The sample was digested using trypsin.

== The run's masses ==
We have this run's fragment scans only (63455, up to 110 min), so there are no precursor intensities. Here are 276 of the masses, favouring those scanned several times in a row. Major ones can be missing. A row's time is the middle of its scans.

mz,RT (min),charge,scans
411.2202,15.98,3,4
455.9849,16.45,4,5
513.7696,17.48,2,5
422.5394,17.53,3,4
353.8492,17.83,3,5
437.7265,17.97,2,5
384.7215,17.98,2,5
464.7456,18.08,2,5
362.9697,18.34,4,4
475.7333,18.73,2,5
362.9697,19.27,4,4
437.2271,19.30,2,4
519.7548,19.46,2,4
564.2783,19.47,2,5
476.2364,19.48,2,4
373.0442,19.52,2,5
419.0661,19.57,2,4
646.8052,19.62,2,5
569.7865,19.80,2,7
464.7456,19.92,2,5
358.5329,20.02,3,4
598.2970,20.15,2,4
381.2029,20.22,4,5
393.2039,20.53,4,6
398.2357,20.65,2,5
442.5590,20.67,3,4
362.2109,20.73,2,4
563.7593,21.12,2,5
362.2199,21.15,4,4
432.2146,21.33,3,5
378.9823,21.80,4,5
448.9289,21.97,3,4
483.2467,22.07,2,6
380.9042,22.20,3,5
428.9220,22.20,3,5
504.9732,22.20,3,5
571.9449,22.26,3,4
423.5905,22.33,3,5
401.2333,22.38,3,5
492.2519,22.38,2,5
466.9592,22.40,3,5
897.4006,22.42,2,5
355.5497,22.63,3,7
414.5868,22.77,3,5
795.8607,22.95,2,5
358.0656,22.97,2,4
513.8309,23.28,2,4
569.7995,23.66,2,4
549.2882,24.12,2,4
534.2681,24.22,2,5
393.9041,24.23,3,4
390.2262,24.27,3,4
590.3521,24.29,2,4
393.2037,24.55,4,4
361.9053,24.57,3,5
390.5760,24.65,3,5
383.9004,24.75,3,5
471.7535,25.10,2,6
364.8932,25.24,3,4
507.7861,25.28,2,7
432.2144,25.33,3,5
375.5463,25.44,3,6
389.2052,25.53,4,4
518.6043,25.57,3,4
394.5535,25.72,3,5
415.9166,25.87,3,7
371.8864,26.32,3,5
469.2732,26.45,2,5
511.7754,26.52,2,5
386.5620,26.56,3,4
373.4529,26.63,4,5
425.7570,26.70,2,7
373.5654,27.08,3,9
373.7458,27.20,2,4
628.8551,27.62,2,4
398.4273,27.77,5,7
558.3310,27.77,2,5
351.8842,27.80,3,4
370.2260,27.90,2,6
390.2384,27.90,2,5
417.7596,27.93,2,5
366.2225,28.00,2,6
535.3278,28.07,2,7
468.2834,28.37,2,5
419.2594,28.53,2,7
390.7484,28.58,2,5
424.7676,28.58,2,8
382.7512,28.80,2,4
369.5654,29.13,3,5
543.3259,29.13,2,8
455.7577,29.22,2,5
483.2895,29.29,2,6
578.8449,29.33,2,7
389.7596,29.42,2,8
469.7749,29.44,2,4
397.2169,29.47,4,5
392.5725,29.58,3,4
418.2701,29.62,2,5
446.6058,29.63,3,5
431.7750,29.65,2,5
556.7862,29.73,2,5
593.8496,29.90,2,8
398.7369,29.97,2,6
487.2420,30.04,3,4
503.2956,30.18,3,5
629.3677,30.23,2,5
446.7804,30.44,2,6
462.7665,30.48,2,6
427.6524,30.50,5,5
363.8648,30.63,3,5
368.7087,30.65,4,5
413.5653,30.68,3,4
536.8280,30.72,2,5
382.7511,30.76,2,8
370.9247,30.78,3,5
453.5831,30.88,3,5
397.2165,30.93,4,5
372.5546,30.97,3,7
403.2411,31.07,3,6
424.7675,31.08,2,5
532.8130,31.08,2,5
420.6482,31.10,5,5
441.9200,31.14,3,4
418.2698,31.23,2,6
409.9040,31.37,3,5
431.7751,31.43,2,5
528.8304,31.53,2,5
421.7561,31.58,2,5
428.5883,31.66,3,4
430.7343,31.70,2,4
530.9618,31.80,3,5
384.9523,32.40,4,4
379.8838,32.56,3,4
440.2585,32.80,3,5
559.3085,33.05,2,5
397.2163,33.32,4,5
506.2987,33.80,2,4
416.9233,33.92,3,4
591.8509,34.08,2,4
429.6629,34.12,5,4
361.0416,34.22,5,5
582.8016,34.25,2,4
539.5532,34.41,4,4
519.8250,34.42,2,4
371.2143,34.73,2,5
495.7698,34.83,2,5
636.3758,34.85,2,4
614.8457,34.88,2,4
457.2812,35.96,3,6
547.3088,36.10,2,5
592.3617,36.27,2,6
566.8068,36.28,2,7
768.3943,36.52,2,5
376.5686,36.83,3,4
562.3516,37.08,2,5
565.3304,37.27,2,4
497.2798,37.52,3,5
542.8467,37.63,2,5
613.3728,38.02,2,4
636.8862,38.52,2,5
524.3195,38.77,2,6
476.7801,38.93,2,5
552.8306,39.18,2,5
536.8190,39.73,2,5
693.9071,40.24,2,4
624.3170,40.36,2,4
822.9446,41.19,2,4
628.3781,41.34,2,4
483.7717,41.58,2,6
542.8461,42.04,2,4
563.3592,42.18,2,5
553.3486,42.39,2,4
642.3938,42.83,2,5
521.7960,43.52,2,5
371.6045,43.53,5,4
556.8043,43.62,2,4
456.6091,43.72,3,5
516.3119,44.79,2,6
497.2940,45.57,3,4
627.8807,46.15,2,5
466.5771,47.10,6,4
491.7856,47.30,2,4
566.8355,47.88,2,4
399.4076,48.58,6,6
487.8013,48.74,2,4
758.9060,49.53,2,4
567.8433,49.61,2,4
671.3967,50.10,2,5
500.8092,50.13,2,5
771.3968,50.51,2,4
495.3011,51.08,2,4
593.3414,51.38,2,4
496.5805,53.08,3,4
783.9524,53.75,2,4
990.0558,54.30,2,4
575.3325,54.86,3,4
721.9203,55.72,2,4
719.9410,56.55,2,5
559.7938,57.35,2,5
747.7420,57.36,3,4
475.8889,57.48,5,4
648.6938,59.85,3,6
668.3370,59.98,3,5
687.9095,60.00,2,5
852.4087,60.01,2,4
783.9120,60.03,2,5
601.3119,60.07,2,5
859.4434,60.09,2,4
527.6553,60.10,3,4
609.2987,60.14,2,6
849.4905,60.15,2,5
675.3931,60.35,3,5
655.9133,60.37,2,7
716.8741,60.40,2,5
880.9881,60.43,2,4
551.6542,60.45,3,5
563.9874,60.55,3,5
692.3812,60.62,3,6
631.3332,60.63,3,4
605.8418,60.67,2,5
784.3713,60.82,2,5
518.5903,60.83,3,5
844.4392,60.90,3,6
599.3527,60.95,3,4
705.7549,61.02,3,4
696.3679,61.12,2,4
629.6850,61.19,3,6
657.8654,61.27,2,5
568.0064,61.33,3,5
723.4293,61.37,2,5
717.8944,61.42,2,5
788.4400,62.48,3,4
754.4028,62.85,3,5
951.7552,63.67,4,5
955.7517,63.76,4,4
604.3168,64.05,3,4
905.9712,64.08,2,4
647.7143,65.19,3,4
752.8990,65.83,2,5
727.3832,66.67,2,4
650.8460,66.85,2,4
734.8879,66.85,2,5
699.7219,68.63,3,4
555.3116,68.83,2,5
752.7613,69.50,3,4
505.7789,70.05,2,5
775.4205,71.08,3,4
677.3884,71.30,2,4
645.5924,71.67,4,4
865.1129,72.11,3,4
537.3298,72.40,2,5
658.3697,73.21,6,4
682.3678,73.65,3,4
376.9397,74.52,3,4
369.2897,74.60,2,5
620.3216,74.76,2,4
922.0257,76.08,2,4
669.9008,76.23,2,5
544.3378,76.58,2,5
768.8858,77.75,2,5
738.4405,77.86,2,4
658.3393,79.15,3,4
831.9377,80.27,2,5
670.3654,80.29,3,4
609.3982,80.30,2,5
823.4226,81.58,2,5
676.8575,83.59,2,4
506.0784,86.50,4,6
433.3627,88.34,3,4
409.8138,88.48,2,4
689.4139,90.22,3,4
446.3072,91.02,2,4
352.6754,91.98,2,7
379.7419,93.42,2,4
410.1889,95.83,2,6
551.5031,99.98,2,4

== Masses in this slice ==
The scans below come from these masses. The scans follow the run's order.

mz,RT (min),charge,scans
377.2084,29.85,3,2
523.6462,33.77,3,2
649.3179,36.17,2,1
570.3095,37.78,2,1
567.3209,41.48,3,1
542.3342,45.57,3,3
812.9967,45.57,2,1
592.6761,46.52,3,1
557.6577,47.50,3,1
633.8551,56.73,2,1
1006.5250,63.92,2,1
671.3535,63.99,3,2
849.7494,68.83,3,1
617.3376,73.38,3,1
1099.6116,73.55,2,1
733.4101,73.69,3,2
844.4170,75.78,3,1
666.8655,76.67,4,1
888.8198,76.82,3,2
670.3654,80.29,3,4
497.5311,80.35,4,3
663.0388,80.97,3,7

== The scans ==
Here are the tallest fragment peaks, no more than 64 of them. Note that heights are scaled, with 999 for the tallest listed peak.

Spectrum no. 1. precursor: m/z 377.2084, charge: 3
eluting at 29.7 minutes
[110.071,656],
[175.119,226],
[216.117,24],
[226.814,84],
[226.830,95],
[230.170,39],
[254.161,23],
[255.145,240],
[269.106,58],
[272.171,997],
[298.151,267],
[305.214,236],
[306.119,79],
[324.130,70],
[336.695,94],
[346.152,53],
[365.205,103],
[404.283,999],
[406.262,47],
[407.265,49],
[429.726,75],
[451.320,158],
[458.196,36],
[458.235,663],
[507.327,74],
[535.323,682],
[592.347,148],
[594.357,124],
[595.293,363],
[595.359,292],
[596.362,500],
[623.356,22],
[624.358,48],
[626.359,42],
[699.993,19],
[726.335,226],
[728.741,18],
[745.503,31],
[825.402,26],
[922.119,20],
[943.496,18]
Assigned peaks:
immonium H	110.071
y1	175.119
y2-H2O	254.161
y2-NH3	255.145
MH internal	269.106
y2	272.171
y5^2	298.151
tag ion	305.214
HGE-H2O internal	306.119
HGE internal	324.130
b3^2	336.695
b4^2	365.205
b1	404.283
b5^2	429.726
y4	458.235
a2	507.327
b2	535.323
y5	595.293
y6	726.335
Plausible peptides:
1. (+304.21)-VMHGEPR [confident, 99%]

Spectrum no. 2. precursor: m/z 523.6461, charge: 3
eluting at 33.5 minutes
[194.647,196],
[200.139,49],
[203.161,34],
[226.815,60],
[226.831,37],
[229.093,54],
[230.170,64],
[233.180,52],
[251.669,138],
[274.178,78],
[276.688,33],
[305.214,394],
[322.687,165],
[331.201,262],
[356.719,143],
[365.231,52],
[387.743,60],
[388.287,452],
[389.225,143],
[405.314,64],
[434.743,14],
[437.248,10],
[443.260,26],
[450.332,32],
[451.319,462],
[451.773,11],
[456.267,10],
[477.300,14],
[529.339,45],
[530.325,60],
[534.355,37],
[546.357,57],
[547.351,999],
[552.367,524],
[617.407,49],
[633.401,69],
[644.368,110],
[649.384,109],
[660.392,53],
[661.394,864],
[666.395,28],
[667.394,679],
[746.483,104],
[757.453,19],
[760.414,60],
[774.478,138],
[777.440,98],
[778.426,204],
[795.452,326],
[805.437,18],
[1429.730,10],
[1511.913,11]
Assigned peaks:
y2^2	276.688
tag ion	305.214
b3-NH3^2	322.687
b3^2	331.201
b4^2	387.743
y5-H2O^2	389.225
b6-NH3^2	443.260
y1	451.319
b6^2	451.773
a2	477.300
y2-H2O	534.355
y2	552.367
a3	633.401
b3-NH3	644.368
y3-H2O	649.384
b3	661.394
y3	667.394
a4	746.483
b4-NH3	757.453
b4	774.478
y5-H2O	777.440
y5-NH3	778.426
y5	795.452
Plausible peptides:
1. (+304.21)-AERIAGDTK(+304.21) [confident, 98%]

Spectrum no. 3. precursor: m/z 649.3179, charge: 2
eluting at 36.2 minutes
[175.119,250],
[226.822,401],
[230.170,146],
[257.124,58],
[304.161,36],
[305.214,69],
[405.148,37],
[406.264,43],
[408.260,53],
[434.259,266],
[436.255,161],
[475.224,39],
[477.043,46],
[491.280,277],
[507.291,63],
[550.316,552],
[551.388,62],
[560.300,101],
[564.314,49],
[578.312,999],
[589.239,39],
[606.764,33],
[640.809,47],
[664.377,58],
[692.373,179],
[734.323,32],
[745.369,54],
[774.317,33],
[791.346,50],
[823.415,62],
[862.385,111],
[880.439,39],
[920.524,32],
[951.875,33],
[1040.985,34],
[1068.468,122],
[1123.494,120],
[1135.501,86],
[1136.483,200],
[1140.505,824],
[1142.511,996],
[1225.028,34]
Assigned peaks:
y1	175.119
y2	304.161
tag ion	305.214
a1	408.260
b1	436.255
y4	475.224
b2	507.291
b3	564.314
y5-NH3	589.239
prec-NH3^2	640.809
a4	664.377
b4	692.373
y6	734.323
y7-NH3	774.317
y7	791.346
b5	823.415
y8	862.385
b6	880.439
Plausible peptides:
1. (+304.21)-MAGQMGNER [confident, 99%]

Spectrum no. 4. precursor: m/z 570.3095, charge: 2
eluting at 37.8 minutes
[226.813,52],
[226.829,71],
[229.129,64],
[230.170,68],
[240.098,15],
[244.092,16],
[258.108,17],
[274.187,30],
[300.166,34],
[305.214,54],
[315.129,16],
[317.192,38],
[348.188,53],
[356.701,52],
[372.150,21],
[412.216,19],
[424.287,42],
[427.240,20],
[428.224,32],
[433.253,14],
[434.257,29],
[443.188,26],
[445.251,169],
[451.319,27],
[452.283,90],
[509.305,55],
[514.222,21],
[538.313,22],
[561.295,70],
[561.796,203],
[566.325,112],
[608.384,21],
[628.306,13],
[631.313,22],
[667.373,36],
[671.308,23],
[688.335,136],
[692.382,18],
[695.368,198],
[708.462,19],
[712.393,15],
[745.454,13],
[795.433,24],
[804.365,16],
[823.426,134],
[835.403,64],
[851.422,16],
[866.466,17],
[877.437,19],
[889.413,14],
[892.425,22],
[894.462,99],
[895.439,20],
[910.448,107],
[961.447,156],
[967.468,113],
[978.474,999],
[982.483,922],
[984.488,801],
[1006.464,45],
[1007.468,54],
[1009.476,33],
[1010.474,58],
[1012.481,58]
Assigned peaks:
y2-NH3	229.129
GGE internal	244.092
y3-NH3	300.166
tag ion	305.214
GEQ internal	315.129
y3	317.192
GGEQ internal	372.150
a1	424.287
y4-H2O	427.240
y4-NH3	428.224
y4	445.251
b1	452.283
b2	509.305
prec-NH3^2	561.796
b3	566.325
y6	631.313
a4	667.373
y7-NH3	671.308
y7	688.335
b4	695.368
a5	795.433
b5	823.426
a6	866.466
b6-NH3	877.437
b6	894.462
Plausible peptides:
1. (+304.21)-FGGEQAAR [confident, 99%]

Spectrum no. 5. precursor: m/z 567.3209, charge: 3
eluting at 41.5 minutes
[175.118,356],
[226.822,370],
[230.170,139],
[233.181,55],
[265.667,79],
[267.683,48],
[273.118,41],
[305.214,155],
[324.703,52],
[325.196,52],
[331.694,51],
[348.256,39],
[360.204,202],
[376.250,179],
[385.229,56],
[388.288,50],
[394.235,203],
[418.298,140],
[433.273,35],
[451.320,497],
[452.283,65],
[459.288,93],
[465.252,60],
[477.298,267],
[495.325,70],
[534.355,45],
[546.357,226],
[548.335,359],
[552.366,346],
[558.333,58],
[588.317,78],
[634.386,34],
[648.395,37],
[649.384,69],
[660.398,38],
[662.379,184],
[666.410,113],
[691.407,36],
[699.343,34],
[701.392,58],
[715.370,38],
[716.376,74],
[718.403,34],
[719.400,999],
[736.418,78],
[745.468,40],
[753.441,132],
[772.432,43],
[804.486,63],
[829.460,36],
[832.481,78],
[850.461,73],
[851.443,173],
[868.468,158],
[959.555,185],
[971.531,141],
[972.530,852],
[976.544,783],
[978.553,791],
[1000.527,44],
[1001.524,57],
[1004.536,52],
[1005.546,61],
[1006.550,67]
Assigned peaks:
y2-H2O^2	267.683
tag ion	305.214
y3-H2O^2	324.703
y3-NH3^2	325.196
a1	348.256
b1	376.250
y1	451.320
b2-H2O	459.288
b2	477.298
y2-H2O	534.355
b3	548.335
y2	552.366
a4	634.386
y3-H2O	648.395
y3-NH3	649.384
b4	662.379
y3	666.410
a5	691.407
b5-H2O	701.392
b5	719.400
y4-NH3	736.418
y4	753.441
a6	804.486
b6	832.481
y5-H2O	850.461
y5-NH3	851.443
y5	868.468
Plausible peptides:
1. (+304.21)-ATANGIDSNTK(+304.21) [confident, 99%]

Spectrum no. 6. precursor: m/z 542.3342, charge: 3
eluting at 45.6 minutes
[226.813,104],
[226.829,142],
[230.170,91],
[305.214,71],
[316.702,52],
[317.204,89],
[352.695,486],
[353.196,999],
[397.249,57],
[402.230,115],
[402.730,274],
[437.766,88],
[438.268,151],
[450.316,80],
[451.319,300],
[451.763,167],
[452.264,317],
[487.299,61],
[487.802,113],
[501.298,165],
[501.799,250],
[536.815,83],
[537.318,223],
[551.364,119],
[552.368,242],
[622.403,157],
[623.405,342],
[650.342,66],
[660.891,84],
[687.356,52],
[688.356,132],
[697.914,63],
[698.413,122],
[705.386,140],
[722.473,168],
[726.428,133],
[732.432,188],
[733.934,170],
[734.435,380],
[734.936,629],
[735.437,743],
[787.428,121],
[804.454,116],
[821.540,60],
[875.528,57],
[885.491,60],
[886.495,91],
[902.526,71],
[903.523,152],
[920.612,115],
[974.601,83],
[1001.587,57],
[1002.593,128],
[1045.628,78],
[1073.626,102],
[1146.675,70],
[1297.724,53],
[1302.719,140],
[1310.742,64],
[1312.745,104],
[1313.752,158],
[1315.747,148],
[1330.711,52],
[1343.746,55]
Assigned peaks:
tag ion	305.214
b3^2	353.196
b4^2	402.730
y1	451.319
b5^2	452.264
b6^2	501.799
b7^2	537.318
y2	552.368
y3	623.405
b3-NH3	688.356
b3	705.386
y4	722.473
b4-NH3	787.428
b4	804.454
y5	821.540
a5	875.528
b5-NH3	886.495
b5	903.523
y6	920.612
a6	974.601
b6	1002.593
a7	1045.628
b7	1073.626
y8-H2O	1146.675
Plausible peptides:
1. (+304.21)-REDVVVATK(+304.21) [confident, 99%]

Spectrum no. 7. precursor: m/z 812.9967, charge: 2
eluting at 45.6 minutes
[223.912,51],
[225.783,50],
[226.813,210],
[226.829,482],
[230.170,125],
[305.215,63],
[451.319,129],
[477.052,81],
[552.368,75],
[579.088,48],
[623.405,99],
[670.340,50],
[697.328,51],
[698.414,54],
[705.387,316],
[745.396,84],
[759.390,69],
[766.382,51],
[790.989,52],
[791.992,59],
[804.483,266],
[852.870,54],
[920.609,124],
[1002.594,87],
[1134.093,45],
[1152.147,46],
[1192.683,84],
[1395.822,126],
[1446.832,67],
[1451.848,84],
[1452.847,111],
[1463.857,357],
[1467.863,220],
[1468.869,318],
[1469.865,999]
Same neutral mass as scan 6, at another charge and at about the same time. Shared peaks include that scan's b3, b6, y1, y2, y3 and y6.
Assigned peaks:
tag ion	305.215
y1	451.319
y2	552.368
y3	623.405
b3	705.387
prec-NH3^2	804.483
y6	920.609
b6	1002.594
Plausible peptides:
1. (+304.21)-REDVVVATK(+304.21) [probable, 95%]

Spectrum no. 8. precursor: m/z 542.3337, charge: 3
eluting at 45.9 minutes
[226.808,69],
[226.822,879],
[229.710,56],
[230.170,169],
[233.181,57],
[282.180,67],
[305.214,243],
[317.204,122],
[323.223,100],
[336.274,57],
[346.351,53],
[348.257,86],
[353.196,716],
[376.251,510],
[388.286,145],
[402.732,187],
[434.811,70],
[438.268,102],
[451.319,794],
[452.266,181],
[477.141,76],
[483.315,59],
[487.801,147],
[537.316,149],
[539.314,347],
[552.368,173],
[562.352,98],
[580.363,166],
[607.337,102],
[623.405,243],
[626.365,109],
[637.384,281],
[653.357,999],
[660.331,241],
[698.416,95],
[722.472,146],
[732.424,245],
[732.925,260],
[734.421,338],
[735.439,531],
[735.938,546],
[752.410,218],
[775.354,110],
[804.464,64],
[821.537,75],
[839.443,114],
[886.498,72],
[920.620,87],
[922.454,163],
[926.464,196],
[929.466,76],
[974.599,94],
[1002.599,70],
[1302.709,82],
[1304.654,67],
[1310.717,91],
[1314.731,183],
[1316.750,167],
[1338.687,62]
Same neutral mass as scan 7, at another charge and at about the same time. Recurring here: scan 7's b6, y1, y2, y3 and y6.
Assigned peaks:
tag ion	305.214
b3^2	353.196
b4^2	402.732
y1	451.319
b5^2	452.266
b7^2	537.316
y2	552.368
y3	623.405
y4	722.472
b4	804.464
y5	821.537
b5-NH3	886.498
y6	920.620
a6	974.599
b6	1002.599
Plausible peptides:
1. (+304.21)-REDVVVATK(+304.21) [confident, 99%]

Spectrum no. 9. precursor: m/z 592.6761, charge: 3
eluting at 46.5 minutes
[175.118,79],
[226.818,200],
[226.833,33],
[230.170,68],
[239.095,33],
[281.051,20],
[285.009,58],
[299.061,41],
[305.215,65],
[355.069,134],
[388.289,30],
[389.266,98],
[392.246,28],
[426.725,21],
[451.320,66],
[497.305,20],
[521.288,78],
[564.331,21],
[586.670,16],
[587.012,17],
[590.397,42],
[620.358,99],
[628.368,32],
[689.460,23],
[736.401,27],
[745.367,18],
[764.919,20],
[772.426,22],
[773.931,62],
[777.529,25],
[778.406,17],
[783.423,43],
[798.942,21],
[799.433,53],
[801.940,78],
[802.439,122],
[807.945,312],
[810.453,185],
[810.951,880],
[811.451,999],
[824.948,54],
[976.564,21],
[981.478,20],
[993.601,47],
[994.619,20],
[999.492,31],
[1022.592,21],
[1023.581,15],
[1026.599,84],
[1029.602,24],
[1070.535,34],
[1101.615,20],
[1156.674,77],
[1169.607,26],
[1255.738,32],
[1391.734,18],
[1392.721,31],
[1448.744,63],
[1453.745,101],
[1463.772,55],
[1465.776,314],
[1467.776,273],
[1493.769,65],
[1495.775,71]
Assigned peaks:
y1	175.118
tag ion	305.215
y4^2	389.266
b1	392.246
y6^2	497.305
b2	521.288
prec-H2O^3	586.670
prec-NH3^3	587.012
y2-NH3	590.397
b3	620.358
y8^2	628.368
y3-NH3	689.460
y4	777.529
b4	783.423
y6-NH3	976.564
b6-H2O	981.478
y6	993.601
b6	999.492
b7	1070.535
y7	1156.674
b8	1169.607
y8	1255.738
Plausible peptides:
1. (+304.21)-SEVYSEAVK(+304.21)R [confident, 99%]

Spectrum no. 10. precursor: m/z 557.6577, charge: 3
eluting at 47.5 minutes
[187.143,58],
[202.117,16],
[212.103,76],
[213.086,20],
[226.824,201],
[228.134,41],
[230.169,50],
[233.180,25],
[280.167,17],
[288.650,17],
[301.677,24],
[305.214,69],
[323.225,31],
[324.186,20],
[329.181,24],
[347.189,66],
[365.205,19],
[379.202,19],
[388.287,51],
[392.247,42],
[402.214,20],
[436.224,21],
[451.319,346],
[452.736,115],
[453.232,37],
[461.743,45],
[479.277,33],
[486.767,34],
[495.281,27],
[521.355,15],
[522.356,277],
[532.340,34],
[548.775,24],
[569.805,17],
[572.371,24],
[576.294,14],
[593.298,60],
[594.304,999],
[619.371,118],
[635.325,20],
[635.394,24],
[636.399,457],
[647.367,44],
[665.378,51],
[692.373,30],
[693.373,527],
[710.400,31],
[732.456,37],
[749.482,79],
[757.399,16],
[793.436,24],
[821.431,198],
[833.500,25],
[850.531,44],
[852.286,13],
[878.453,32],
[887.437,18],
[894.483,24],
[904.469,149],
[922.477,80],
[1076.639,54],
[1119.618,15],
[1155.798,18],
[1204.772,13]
Assigned peaks:
VQ internal	228.134
tag ion	305.214
VQT internal	329.181
b1	392.247
y1	451.319
b2	479.277
y2	522.356
b3-H2O	576.294
b3	594.304
y3-NH3	619.371
y3	636.399
a4	665.378
b4	693.373
y4-NH3	732.456
y4	749.482
a5	793.436
b5	821.431
y5-NH3	833.500
y5	850.531
a6	894.483
b6-H2O	904.469
b6	922.477
Plausible peptides:
1. (+304.21)-SSDVQTLNAK(+304.21) [confident, 99%]

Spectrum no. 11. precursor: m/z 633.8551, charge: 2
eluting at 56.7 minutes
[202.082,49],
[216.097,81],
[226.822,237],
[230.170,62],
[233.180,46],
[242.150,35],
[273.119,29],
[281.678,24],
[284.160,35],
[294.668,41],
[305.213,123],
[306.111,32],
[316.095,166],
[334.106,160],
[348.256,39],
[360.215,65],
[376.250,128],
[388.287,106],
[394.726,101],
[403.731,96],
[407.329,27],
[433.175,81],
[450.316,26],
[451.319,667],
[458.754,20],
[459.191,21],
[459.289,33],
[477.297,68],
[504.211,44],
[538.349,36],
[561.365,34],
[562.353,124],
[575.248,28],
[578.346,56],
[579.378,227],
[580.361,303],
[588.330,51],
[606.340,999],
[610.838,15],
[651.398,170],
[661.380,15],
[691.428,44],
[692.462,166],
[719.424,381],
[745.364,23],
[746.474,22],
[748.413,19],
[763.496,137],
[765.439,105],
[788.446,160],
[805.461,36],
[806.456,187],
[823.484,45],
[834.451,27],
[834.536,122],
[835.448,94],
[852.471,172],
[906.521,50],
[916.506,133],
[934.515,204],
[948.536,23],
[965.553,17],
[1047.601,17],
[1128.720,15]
Assigned peaks:
VAA internal	242.150
tag ion	305.213
a3	306.111
b3-H2O	316.095
b3	334.106
b4	433.175
y1	451.319
b5	504.211
y2-H2O	561.365
y2-NH3	562.353
b6	575.248
y2	579.378
y3	692.462
y4-NH3	746.474
y4	763.496
y5	834.536
Plausible peptides:
1. DSMVAALQK(+304.21) [confident, 99%]

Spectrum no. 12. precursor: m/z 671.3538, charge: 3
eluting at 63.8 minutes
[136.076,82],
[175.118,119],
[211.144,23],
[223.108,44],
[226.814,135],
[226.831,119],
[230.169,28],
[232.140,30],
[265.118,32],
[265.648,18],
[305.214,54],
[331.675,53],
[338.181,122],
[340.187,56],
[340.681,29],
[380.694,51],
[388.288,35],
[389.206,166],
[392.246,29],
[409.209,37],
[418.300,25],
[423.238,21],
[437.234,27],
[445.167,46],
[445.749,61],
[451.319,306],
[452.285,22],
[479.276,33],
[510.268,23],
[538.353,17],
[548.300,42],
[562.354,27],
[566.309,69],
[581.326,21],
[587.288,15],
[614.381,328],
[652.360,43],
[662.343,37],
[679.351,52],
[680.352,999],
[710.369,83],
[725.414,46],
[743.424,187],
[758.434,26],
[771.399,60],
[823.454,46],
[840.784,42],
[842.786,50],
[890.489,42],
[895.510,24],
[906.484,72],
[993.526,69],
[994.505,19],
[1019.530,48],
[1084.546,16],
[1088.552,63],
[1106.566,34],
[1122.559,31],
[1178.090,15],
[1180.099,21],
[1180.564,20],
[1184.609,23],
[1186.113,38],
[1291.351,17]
Assigned peaks:
immonium Y	136.076
PL internal	211.144
tag ion	305.214
PLE internal	340.187
b1	392.246
y1	451.319
b2	479.276
b3-H2O	548.300
b3	566.309
y2	614.381
a4	652.360
b4-H2O	662.343
b4	680.352
y3-H2O	725.414
y3	743.424
b6	890.489
y4	906.484
y5	993.526
b7	1019.530
b8-H2O	1088.552
b8	1106.566
y6	1122.559
Plausible peptides:
1. (+304.21)-SSSNPLESYEYK(+304.21) [confident, 99%]

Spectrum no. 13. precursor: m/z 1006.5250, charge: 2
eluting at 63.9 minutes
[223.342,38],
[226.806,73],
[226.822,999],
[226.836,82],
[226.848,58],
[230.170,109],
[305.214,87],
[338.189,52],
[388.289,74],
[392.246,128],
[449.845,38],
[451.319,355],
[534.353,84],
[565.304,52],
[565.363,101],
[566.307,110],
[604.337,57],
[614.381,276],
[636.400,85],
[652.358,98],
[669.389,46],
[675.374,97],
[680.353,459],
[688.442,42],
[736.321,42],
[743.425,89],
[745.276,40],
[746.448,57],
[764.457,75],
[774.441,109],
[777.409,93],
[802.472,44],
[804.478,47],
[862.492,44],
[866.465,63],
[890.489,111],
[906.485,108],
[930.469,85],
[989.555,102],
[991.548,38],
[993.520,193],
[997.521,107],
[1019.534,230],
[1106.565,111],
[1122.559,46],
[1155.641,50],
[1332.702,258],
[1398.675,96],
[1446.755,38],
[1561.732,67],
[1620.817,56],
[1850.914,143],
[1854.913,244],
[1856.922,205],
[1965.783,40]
The same neutral mass as scan 12, in a different charge state and at about the same time. Recurring here: scan 12's b7, b8, y1, y2, y3, y4, y5 and y6.
Assigned peaks:
tag ion	305.214
b1	392.246
y1	451.319
b3	566.307
y2	614.381
a4	652.358
b4	680.353
y3	743.425
b5	777.409
a6	862.492
b6	890.489
y4	906.485
y5	993.520
prec-H2O^2	997.521
b7	1019.534
b8	1106.565
y6	1122.559
y8	1332.702
b10	1398.675
y9	1446.755
b11	1561.732
y11	1620.817
Plausible peptides:
1. (+304.21)-SSSNPLESYEYK(+304.21) [confident, 99%]

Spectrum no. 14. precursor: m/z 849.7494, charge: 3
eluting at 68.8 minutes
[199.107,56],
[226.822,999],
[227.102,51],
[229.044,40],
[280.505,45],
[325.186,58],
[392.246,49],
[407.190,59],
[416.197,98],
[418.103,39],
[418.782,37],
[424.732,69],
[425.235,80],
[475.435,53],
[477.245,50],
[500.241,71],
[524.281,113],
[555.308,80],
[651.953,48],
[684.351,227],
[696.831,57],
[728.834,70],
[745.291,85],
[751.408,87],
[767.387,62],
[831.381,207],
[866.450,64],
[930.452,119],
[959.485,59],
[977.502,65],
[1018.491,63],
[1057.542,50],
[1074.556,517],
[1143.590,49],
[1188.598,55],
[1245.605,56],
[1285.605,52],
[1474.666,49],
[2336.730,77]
Assigned peaks:
PE-CO internal	199.107
PE internal	227.102
PAGV internal	325.186
b1	392.246
y8^2	424.732
y4	524.281
b2	555.308
b3	684.351
y7	751.408
b4-CH4SO	767.387
b4	831.381
b5-CH4SO	866.450
b5	930.452
y9-H2O	959.485
y9	977.502
y10	1074.556
y11	1188.598
b8	1245.605
y12-NH3	1285.605
Plausible peptides:
1. (+304.21)-SYEM(+15.99)VSLDNNPEPAGVFTTR [confident, 99%]

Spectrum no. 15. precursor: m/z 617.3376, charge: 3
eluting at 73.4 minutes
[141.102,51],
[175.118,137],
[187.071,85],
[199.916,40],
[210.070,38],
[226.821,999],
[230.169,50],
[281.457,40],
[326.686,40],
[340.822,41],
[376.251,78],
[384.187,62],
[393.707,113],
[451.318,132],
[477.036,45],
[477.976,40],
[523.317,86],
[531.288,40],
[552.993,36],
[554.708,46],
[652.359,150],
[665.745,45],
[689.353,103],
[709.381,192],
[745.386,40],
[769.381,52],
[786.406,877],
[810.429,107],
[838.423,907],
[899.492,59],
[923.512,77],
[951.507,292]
Assigned peaks:
y1	175.118
EG internal	187.071
b1	376.251
PASQ internal	384.187
y7^2	393.707
b2	523.317
y4	531.288
b3	652.359
y6	689.353
b4	709.381
y7-NH3	769.381
y7	786.406
a5	810.429
b5	838.423
y8	899.492
a6	923.512
b6	951.507
Plausible peptides:
1. (+304.21)-AFEGELIPASQIDR [confident, 99%]

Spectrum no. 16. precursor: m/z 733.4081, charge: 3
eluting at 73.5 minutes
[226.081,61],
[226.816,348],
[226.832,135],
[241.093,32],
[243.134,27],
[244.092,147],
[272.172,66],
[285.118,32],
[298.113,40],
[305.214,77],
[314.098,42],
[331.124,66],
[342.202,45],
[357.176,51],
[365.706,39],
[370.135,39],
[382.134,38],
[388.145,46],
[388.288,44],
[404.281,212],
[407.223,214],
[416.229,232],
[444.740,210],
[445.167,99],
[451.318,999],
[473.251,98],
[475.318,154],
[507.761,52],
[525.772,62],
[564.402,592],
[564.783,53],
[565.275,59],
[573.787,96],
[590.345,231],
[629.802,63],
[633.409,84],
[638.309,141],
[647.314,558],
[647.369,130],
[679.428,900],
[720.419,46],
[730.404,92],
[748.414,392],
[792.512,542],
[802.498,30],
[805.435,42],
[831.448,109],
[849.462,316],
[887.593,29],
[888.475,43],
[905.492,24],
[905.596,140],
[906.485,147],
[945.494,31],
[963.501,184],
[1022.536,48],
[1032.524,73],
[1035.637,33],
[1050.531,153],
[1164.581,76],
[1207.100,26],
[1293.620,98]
Assigned peaks:
NE-H2O internal	226.081
EL internal	243.134
NE internal	244.092
tag ion	305.214
SNE internal	331.124
LLD internal	342.202
NEL internal	357.176
GSNE internal	388.145
b1	404.281
y1	451.318
b2	475.318
y2	564.402
b3	590.345
b4	647.369
y3	679.428
a5	720.419
b5-H2O	730.404
b5	748.414
y4	792.512
b6-H2O	831.448
b6	849.462
y5-H2O	887.593
b7-H2O	888.475
y5	905.596
b7	906.485
b8-H2O	945.494
b8	963.501
a9	1022.536
b9-H2O	1032.524
b9	1050.531
b10	1164.581
b11	1293.620
Plausible peptides:
1. (+304.21)-VADGTTGGSNELLDLK(+304.21) [confident, 99%]

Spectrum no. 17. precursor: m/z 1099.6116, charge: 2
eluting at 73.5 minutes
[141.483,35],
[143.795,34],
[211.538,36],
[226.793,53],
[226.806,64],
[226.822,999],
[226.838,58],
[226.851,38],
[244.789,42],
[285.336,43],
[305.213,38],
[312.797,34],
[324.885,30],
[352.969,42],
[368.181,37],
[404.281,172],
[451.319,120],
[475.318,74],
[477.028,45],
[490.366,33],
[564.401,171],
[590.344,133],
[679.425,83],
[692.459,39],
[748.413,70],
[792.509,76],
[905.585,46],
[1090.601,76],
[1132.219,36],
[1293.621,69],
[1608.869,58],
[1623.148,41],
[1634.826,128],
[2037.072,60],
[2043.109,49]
The same neutral mass as scan 16, in a different charge state and at about the same time. Recurring here: that scan's b2, b3, b5, b11, y1, y2, y3 and y4.
Assigned peaks:
tag ion	305.213
b1	404.281
y1	451.319
b2	475.318
y2	564.401
b3	590.344
y3	679.425
b5	748.413
y4	792.509
prec-H2O^2	1090.601
b11	1293.621
y13	1608.869
Plausible peptides:
1. (+304.21)-VADGTTGGSNELLDLK(+304.21) [confident, 99%]

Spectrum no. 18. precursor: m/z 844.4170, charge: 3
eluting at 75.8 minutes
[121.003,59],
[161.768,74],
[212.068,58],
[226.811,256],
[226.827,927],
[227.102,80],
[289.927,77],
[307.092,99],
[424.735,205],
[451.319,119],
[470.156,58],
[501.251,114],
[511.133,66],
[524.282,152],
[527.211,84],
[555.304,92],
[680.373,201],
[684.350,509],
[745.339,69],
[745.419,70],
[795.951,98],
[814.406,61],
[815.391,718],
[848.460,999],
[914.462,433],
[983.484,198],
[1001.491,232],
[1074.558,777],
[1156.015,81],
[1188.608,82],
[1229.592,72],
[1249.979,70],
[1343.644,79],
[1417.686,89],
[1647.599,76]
Relative to scan 14, the neutral mass is about 16.00 Da lighter. The peaks in common include that scan's b2, b3, y4, y8^2, y10 and y11. Moved by the same mass: that scan's b4 to 815.391, b5 to 914.462, b8 to 1229.592.
Assigned peaks:
PE internal	227.102
y8^2	424.735
y4	524.282
b2	555.304
y6	680.373
b3	684.350
b4	815.391
y8	848.460
b5	914.462
b6-H2O	983.484
b6	1001.491
y10	1074.558
y11	1188.608
b8	1229.592
b9	1343.644
y13	1417.686
Plausible peptides:
1. (+304.21)-SYEMVSLDNNPEPAGVFTTR [confident, 99%]

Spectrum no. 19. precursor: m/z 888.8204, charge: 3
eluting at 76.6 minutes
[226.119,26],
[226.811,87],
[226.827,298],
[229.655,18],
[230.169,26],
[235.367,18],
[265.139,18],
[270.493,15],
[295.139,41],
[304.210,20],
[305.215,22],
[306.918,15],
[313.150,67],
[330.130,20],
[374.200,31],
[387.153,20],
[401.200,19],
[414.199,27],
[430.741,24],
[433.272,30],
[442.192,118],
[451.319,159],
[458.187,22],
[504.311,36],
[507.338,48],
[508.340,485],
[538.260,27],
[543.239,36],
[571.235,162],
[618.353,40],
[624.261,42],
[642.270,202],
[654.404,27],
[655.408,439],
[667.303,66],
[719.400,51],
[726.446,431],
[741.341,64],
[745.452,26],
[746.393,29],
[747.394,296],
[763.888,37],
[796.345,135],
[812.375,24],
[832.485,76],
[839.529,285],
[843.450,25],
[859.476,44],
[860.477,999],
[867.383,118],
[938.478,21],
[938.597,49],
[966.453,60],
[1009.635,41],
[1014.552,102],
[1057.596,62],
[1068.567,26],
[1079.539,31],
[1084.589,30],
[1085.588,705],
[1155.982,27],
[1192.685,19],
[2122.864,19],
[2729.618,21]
Assigned peaks:
PGA internal	226.119
PSQ-H2O internal	295.139
tag ion	305.215
PSQ internal	313.150
EEA internal	330.130
QEE internal	387.153
b1	433.272
PSQE internal	442.192
y1	451.319
QEEA internal	458.187
b2	504.311
y2	508.340
PGAPSQ internal	538.260
PSQEE internal	571.235
b3	618.353
PSQEEA internal	642.270
y3	655.408
a4	719.400
y4	726.446
b4	747.394
a5	832.485
y5	839.529
b5-NH3	843.450
b5	860.477
y6	938.597
y7	1009.635
b7	1014.552
a8	1057.596
b8-NH3	1068.567
b8	1085.588
Plausible peptides:
1. (+304.21)-QANELPGAPSQEEAVIAFGK(+304.21) [confident, 99%]

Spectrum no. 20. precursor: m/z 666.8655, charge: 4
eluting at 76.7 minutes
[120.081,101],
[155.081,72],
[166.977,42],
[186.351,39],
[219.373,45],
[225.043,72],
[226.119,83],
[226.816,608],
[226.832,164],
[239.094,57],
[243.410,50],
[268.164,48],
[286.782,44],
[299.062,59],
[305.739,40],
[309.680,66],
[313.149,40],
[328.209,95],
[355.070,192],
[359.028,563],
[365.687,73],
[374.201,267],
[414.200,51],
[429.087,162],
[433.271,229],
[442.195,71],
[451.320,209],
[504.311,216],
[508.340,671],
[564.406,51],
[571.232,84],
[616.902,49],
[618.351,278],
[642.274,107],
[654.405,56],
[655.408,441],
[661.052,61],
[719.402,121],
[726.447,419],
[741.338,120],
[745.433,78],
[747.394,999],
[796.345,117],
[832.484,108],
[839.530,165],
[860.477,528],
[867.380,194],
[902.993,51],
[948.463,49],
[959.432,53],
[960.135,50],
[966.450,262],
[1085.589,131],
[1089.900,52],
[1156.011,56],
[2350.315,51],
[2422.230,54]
The same neutral mass as scan 19, at another charge and at about the same time. Recurring here: scan 19's b4, b5, b8, y1, y2, y3, y4 and y5.
Assigned peaks:
immonium F	120.081
PG internal	155.081
PGA internal	226.119
LPG internal	268.164
PSQ internal	313.149
y3^2	328.209
b1	433.271
PSQE internal	442.195
y1	451.320
b2	504.311
y2	508.340
PSQEE internal	571.232
b3	618.351
PSQEEA internal	642.274
y3	655.408
a4	719.402
y4	726.447
b4	747.394
a5	832.484
y5	839.530
b5	860.477
y15^2	902.993
b8	1085.589
Plausible peptides:
1. (+304.21)-QANELPGAPSQEEAVIAFGK(+304.21) [confident, 99%]

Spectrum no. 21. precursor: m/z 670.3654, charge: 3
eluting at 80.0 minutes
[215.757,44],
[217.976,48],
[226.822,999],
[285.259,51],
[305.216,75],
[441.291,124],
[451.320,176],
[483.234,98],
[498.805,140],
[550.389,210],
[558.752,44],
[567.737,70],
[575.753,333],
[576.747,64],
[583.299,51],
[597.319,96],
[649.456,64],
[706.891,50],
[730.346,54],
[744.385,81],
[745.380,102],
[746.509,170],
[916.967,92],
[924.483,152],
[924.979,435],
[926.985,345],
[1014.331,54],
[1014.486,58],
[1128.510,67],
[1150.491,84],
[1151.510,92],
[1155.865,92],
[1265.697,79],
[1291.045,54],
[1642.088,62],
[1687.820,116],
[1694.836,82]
Assigned peaks:
tag ion	305.216
y1	451.320
y6^2	498.805
y2	550.389
b2	597.319
y3	649.456
y10^2	706.891
b3	744.385
y4	746.509
b7	1150.491
y9	1265.697
Plausible peptides:
1. (+304.21)-YEFPGDDIPVVK(+304.21) with a sodium ion in place of a proton (+21.982 Da); the site is not settled [probable, 90%]

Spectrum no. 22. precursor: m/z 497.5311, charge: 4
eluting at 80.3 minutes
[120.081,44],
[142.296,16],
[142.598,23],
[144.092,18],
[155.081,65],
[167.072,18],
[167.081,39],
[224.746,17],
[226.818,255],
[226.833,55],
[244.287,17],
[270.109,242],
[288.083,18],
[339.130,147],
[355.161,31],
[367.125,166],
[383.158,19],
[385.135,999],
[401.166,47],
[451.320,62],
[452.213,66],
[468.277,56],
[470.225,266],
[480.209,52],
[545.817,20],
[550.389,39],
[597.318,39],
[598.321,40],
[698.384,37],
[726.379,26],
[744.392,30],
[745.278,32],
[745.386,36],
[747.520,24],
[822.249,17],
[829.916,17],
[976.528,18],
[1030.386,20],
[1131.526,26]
Against scan 21, the neutral mass is about 21.98 Da lighter. Recurring here: that scan's b2, b3, y1 and y2.
Assigned peaks:
immonium F	120.081
y1	451.320
b1	468.277
y2	550.389
b2	597.318
b3-H2O	726.379
b3	744.392
Plausible peptides:
1. (+304.21)-YEFPGDDIPVVK(+304.21) [probable, 90%]

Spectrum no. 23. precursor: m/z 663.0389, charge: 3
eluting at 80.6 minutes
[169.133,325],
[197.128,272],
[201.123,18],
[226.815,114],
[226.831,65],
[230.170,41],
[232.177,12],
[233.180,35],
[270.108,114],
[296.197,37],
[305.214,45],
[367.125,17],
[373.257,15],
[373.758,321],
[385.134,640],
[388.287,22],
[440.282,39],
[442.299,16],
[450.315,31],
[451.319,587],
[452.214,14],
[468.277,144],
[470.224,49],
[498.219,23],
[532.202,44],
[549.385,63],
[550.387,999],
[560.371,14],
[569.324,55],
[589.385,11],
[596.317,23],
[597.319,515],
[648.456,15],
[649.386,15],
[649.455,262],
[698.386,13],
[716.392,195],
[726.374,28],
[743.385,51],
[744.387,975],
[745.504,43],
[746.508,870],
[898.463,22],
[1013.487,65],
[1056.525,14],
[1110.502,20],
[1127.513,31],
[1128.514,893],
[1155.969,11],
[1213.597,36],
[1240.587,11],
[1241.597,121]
The same neutral mass as scan 22, in a different charge state and at about the same time. Recurring here: that scan's b1, b2, b3, y1 and y2.
Assigned peaks:
PV-CO internal	169.133
PV internal	197.128
PGD internal	270.108
PVV internal	296.197
tag ion	305.214
y4^2	373.758
PGDD internal	385.134
a1	440.282
y1	451.319
b1	468.277
PGDDI internal	498.219
y2	550.387
a2	569.324
b2	597.319
y3	649.455
a3	716.392
b3-H2O	726.374
b3	744.387
y4	746.508
b5	898.463
b6	1013.487
b7-H2O	1110.502
b7	1128.514
a8	1213.597
b8	1241.597
Plausible peptides:
1. (+304.21)-YEFPGDDIPVVK(+304.21) [confident, 99%]

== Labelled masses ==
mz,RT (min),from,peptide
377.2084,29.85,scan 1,(+304.21)-VMHGEPR
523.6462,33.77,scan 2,(+304.21)-AERIAGDTK(+304.21)
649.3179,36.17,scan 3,(+304.21)-MAGQMGNER
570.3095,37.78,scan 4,(+304.21)-FGGEQAAR
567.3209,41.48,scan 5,(+304.21)-ATANGIDSNTK(+304.21)
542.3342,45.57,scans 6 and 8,(+304.21)-REDVVVATK(+304.21)
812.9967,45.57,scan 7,(+304.21)-REDVVVATK(+304.21)
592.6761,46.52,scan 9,(+304.21)-SEVYSEAVK(+304.21)R
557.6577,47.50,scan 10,(+304.21)-SSDVQTLNAK(+304.21)
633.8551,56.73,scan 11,DSMVAALQK(+304.21)
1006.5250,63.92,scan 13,(+304.21)-SSSNPLESYEYK(+304.21)
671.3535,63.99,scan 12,(+304.21)-SSSNPLESYEYK(+304.21)
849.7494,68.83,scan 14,(+304.21)-SYEM(+15.99)VSLDNNPEPAGVFTTR
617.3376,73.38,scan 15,(+304.21)-AFEGELIPASQIDR
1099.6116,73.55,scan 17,(+304.21)-VADGTTGGSNELLDLK(+304.21)
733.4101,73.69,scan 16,(+304.21)-VADGTTGGSNELLDLK(+304.21)
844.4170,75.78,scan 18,(+304.21)-SYEMVSLDNNPEPAGVFTTR
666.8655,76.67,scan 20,(+304.21)-QANELPGAPSQEEAVIAFGK(+304.21)
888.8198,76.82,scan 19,(+304.21)-QANELPGAPSQEEAVIAFGK(+304.21)
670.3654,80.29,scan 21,"(+304.21)-YEFPGDDIPVVK(+304.21) and a sodium ion in place of a proton (+21.982 Da), position not fixed by the fragments"
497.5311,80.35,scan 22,(+304.21)-YEFPGDDIPVVK(+304.21)
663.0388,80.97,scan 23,(+304.21)-YEFPGDDIPVVK(+304.21)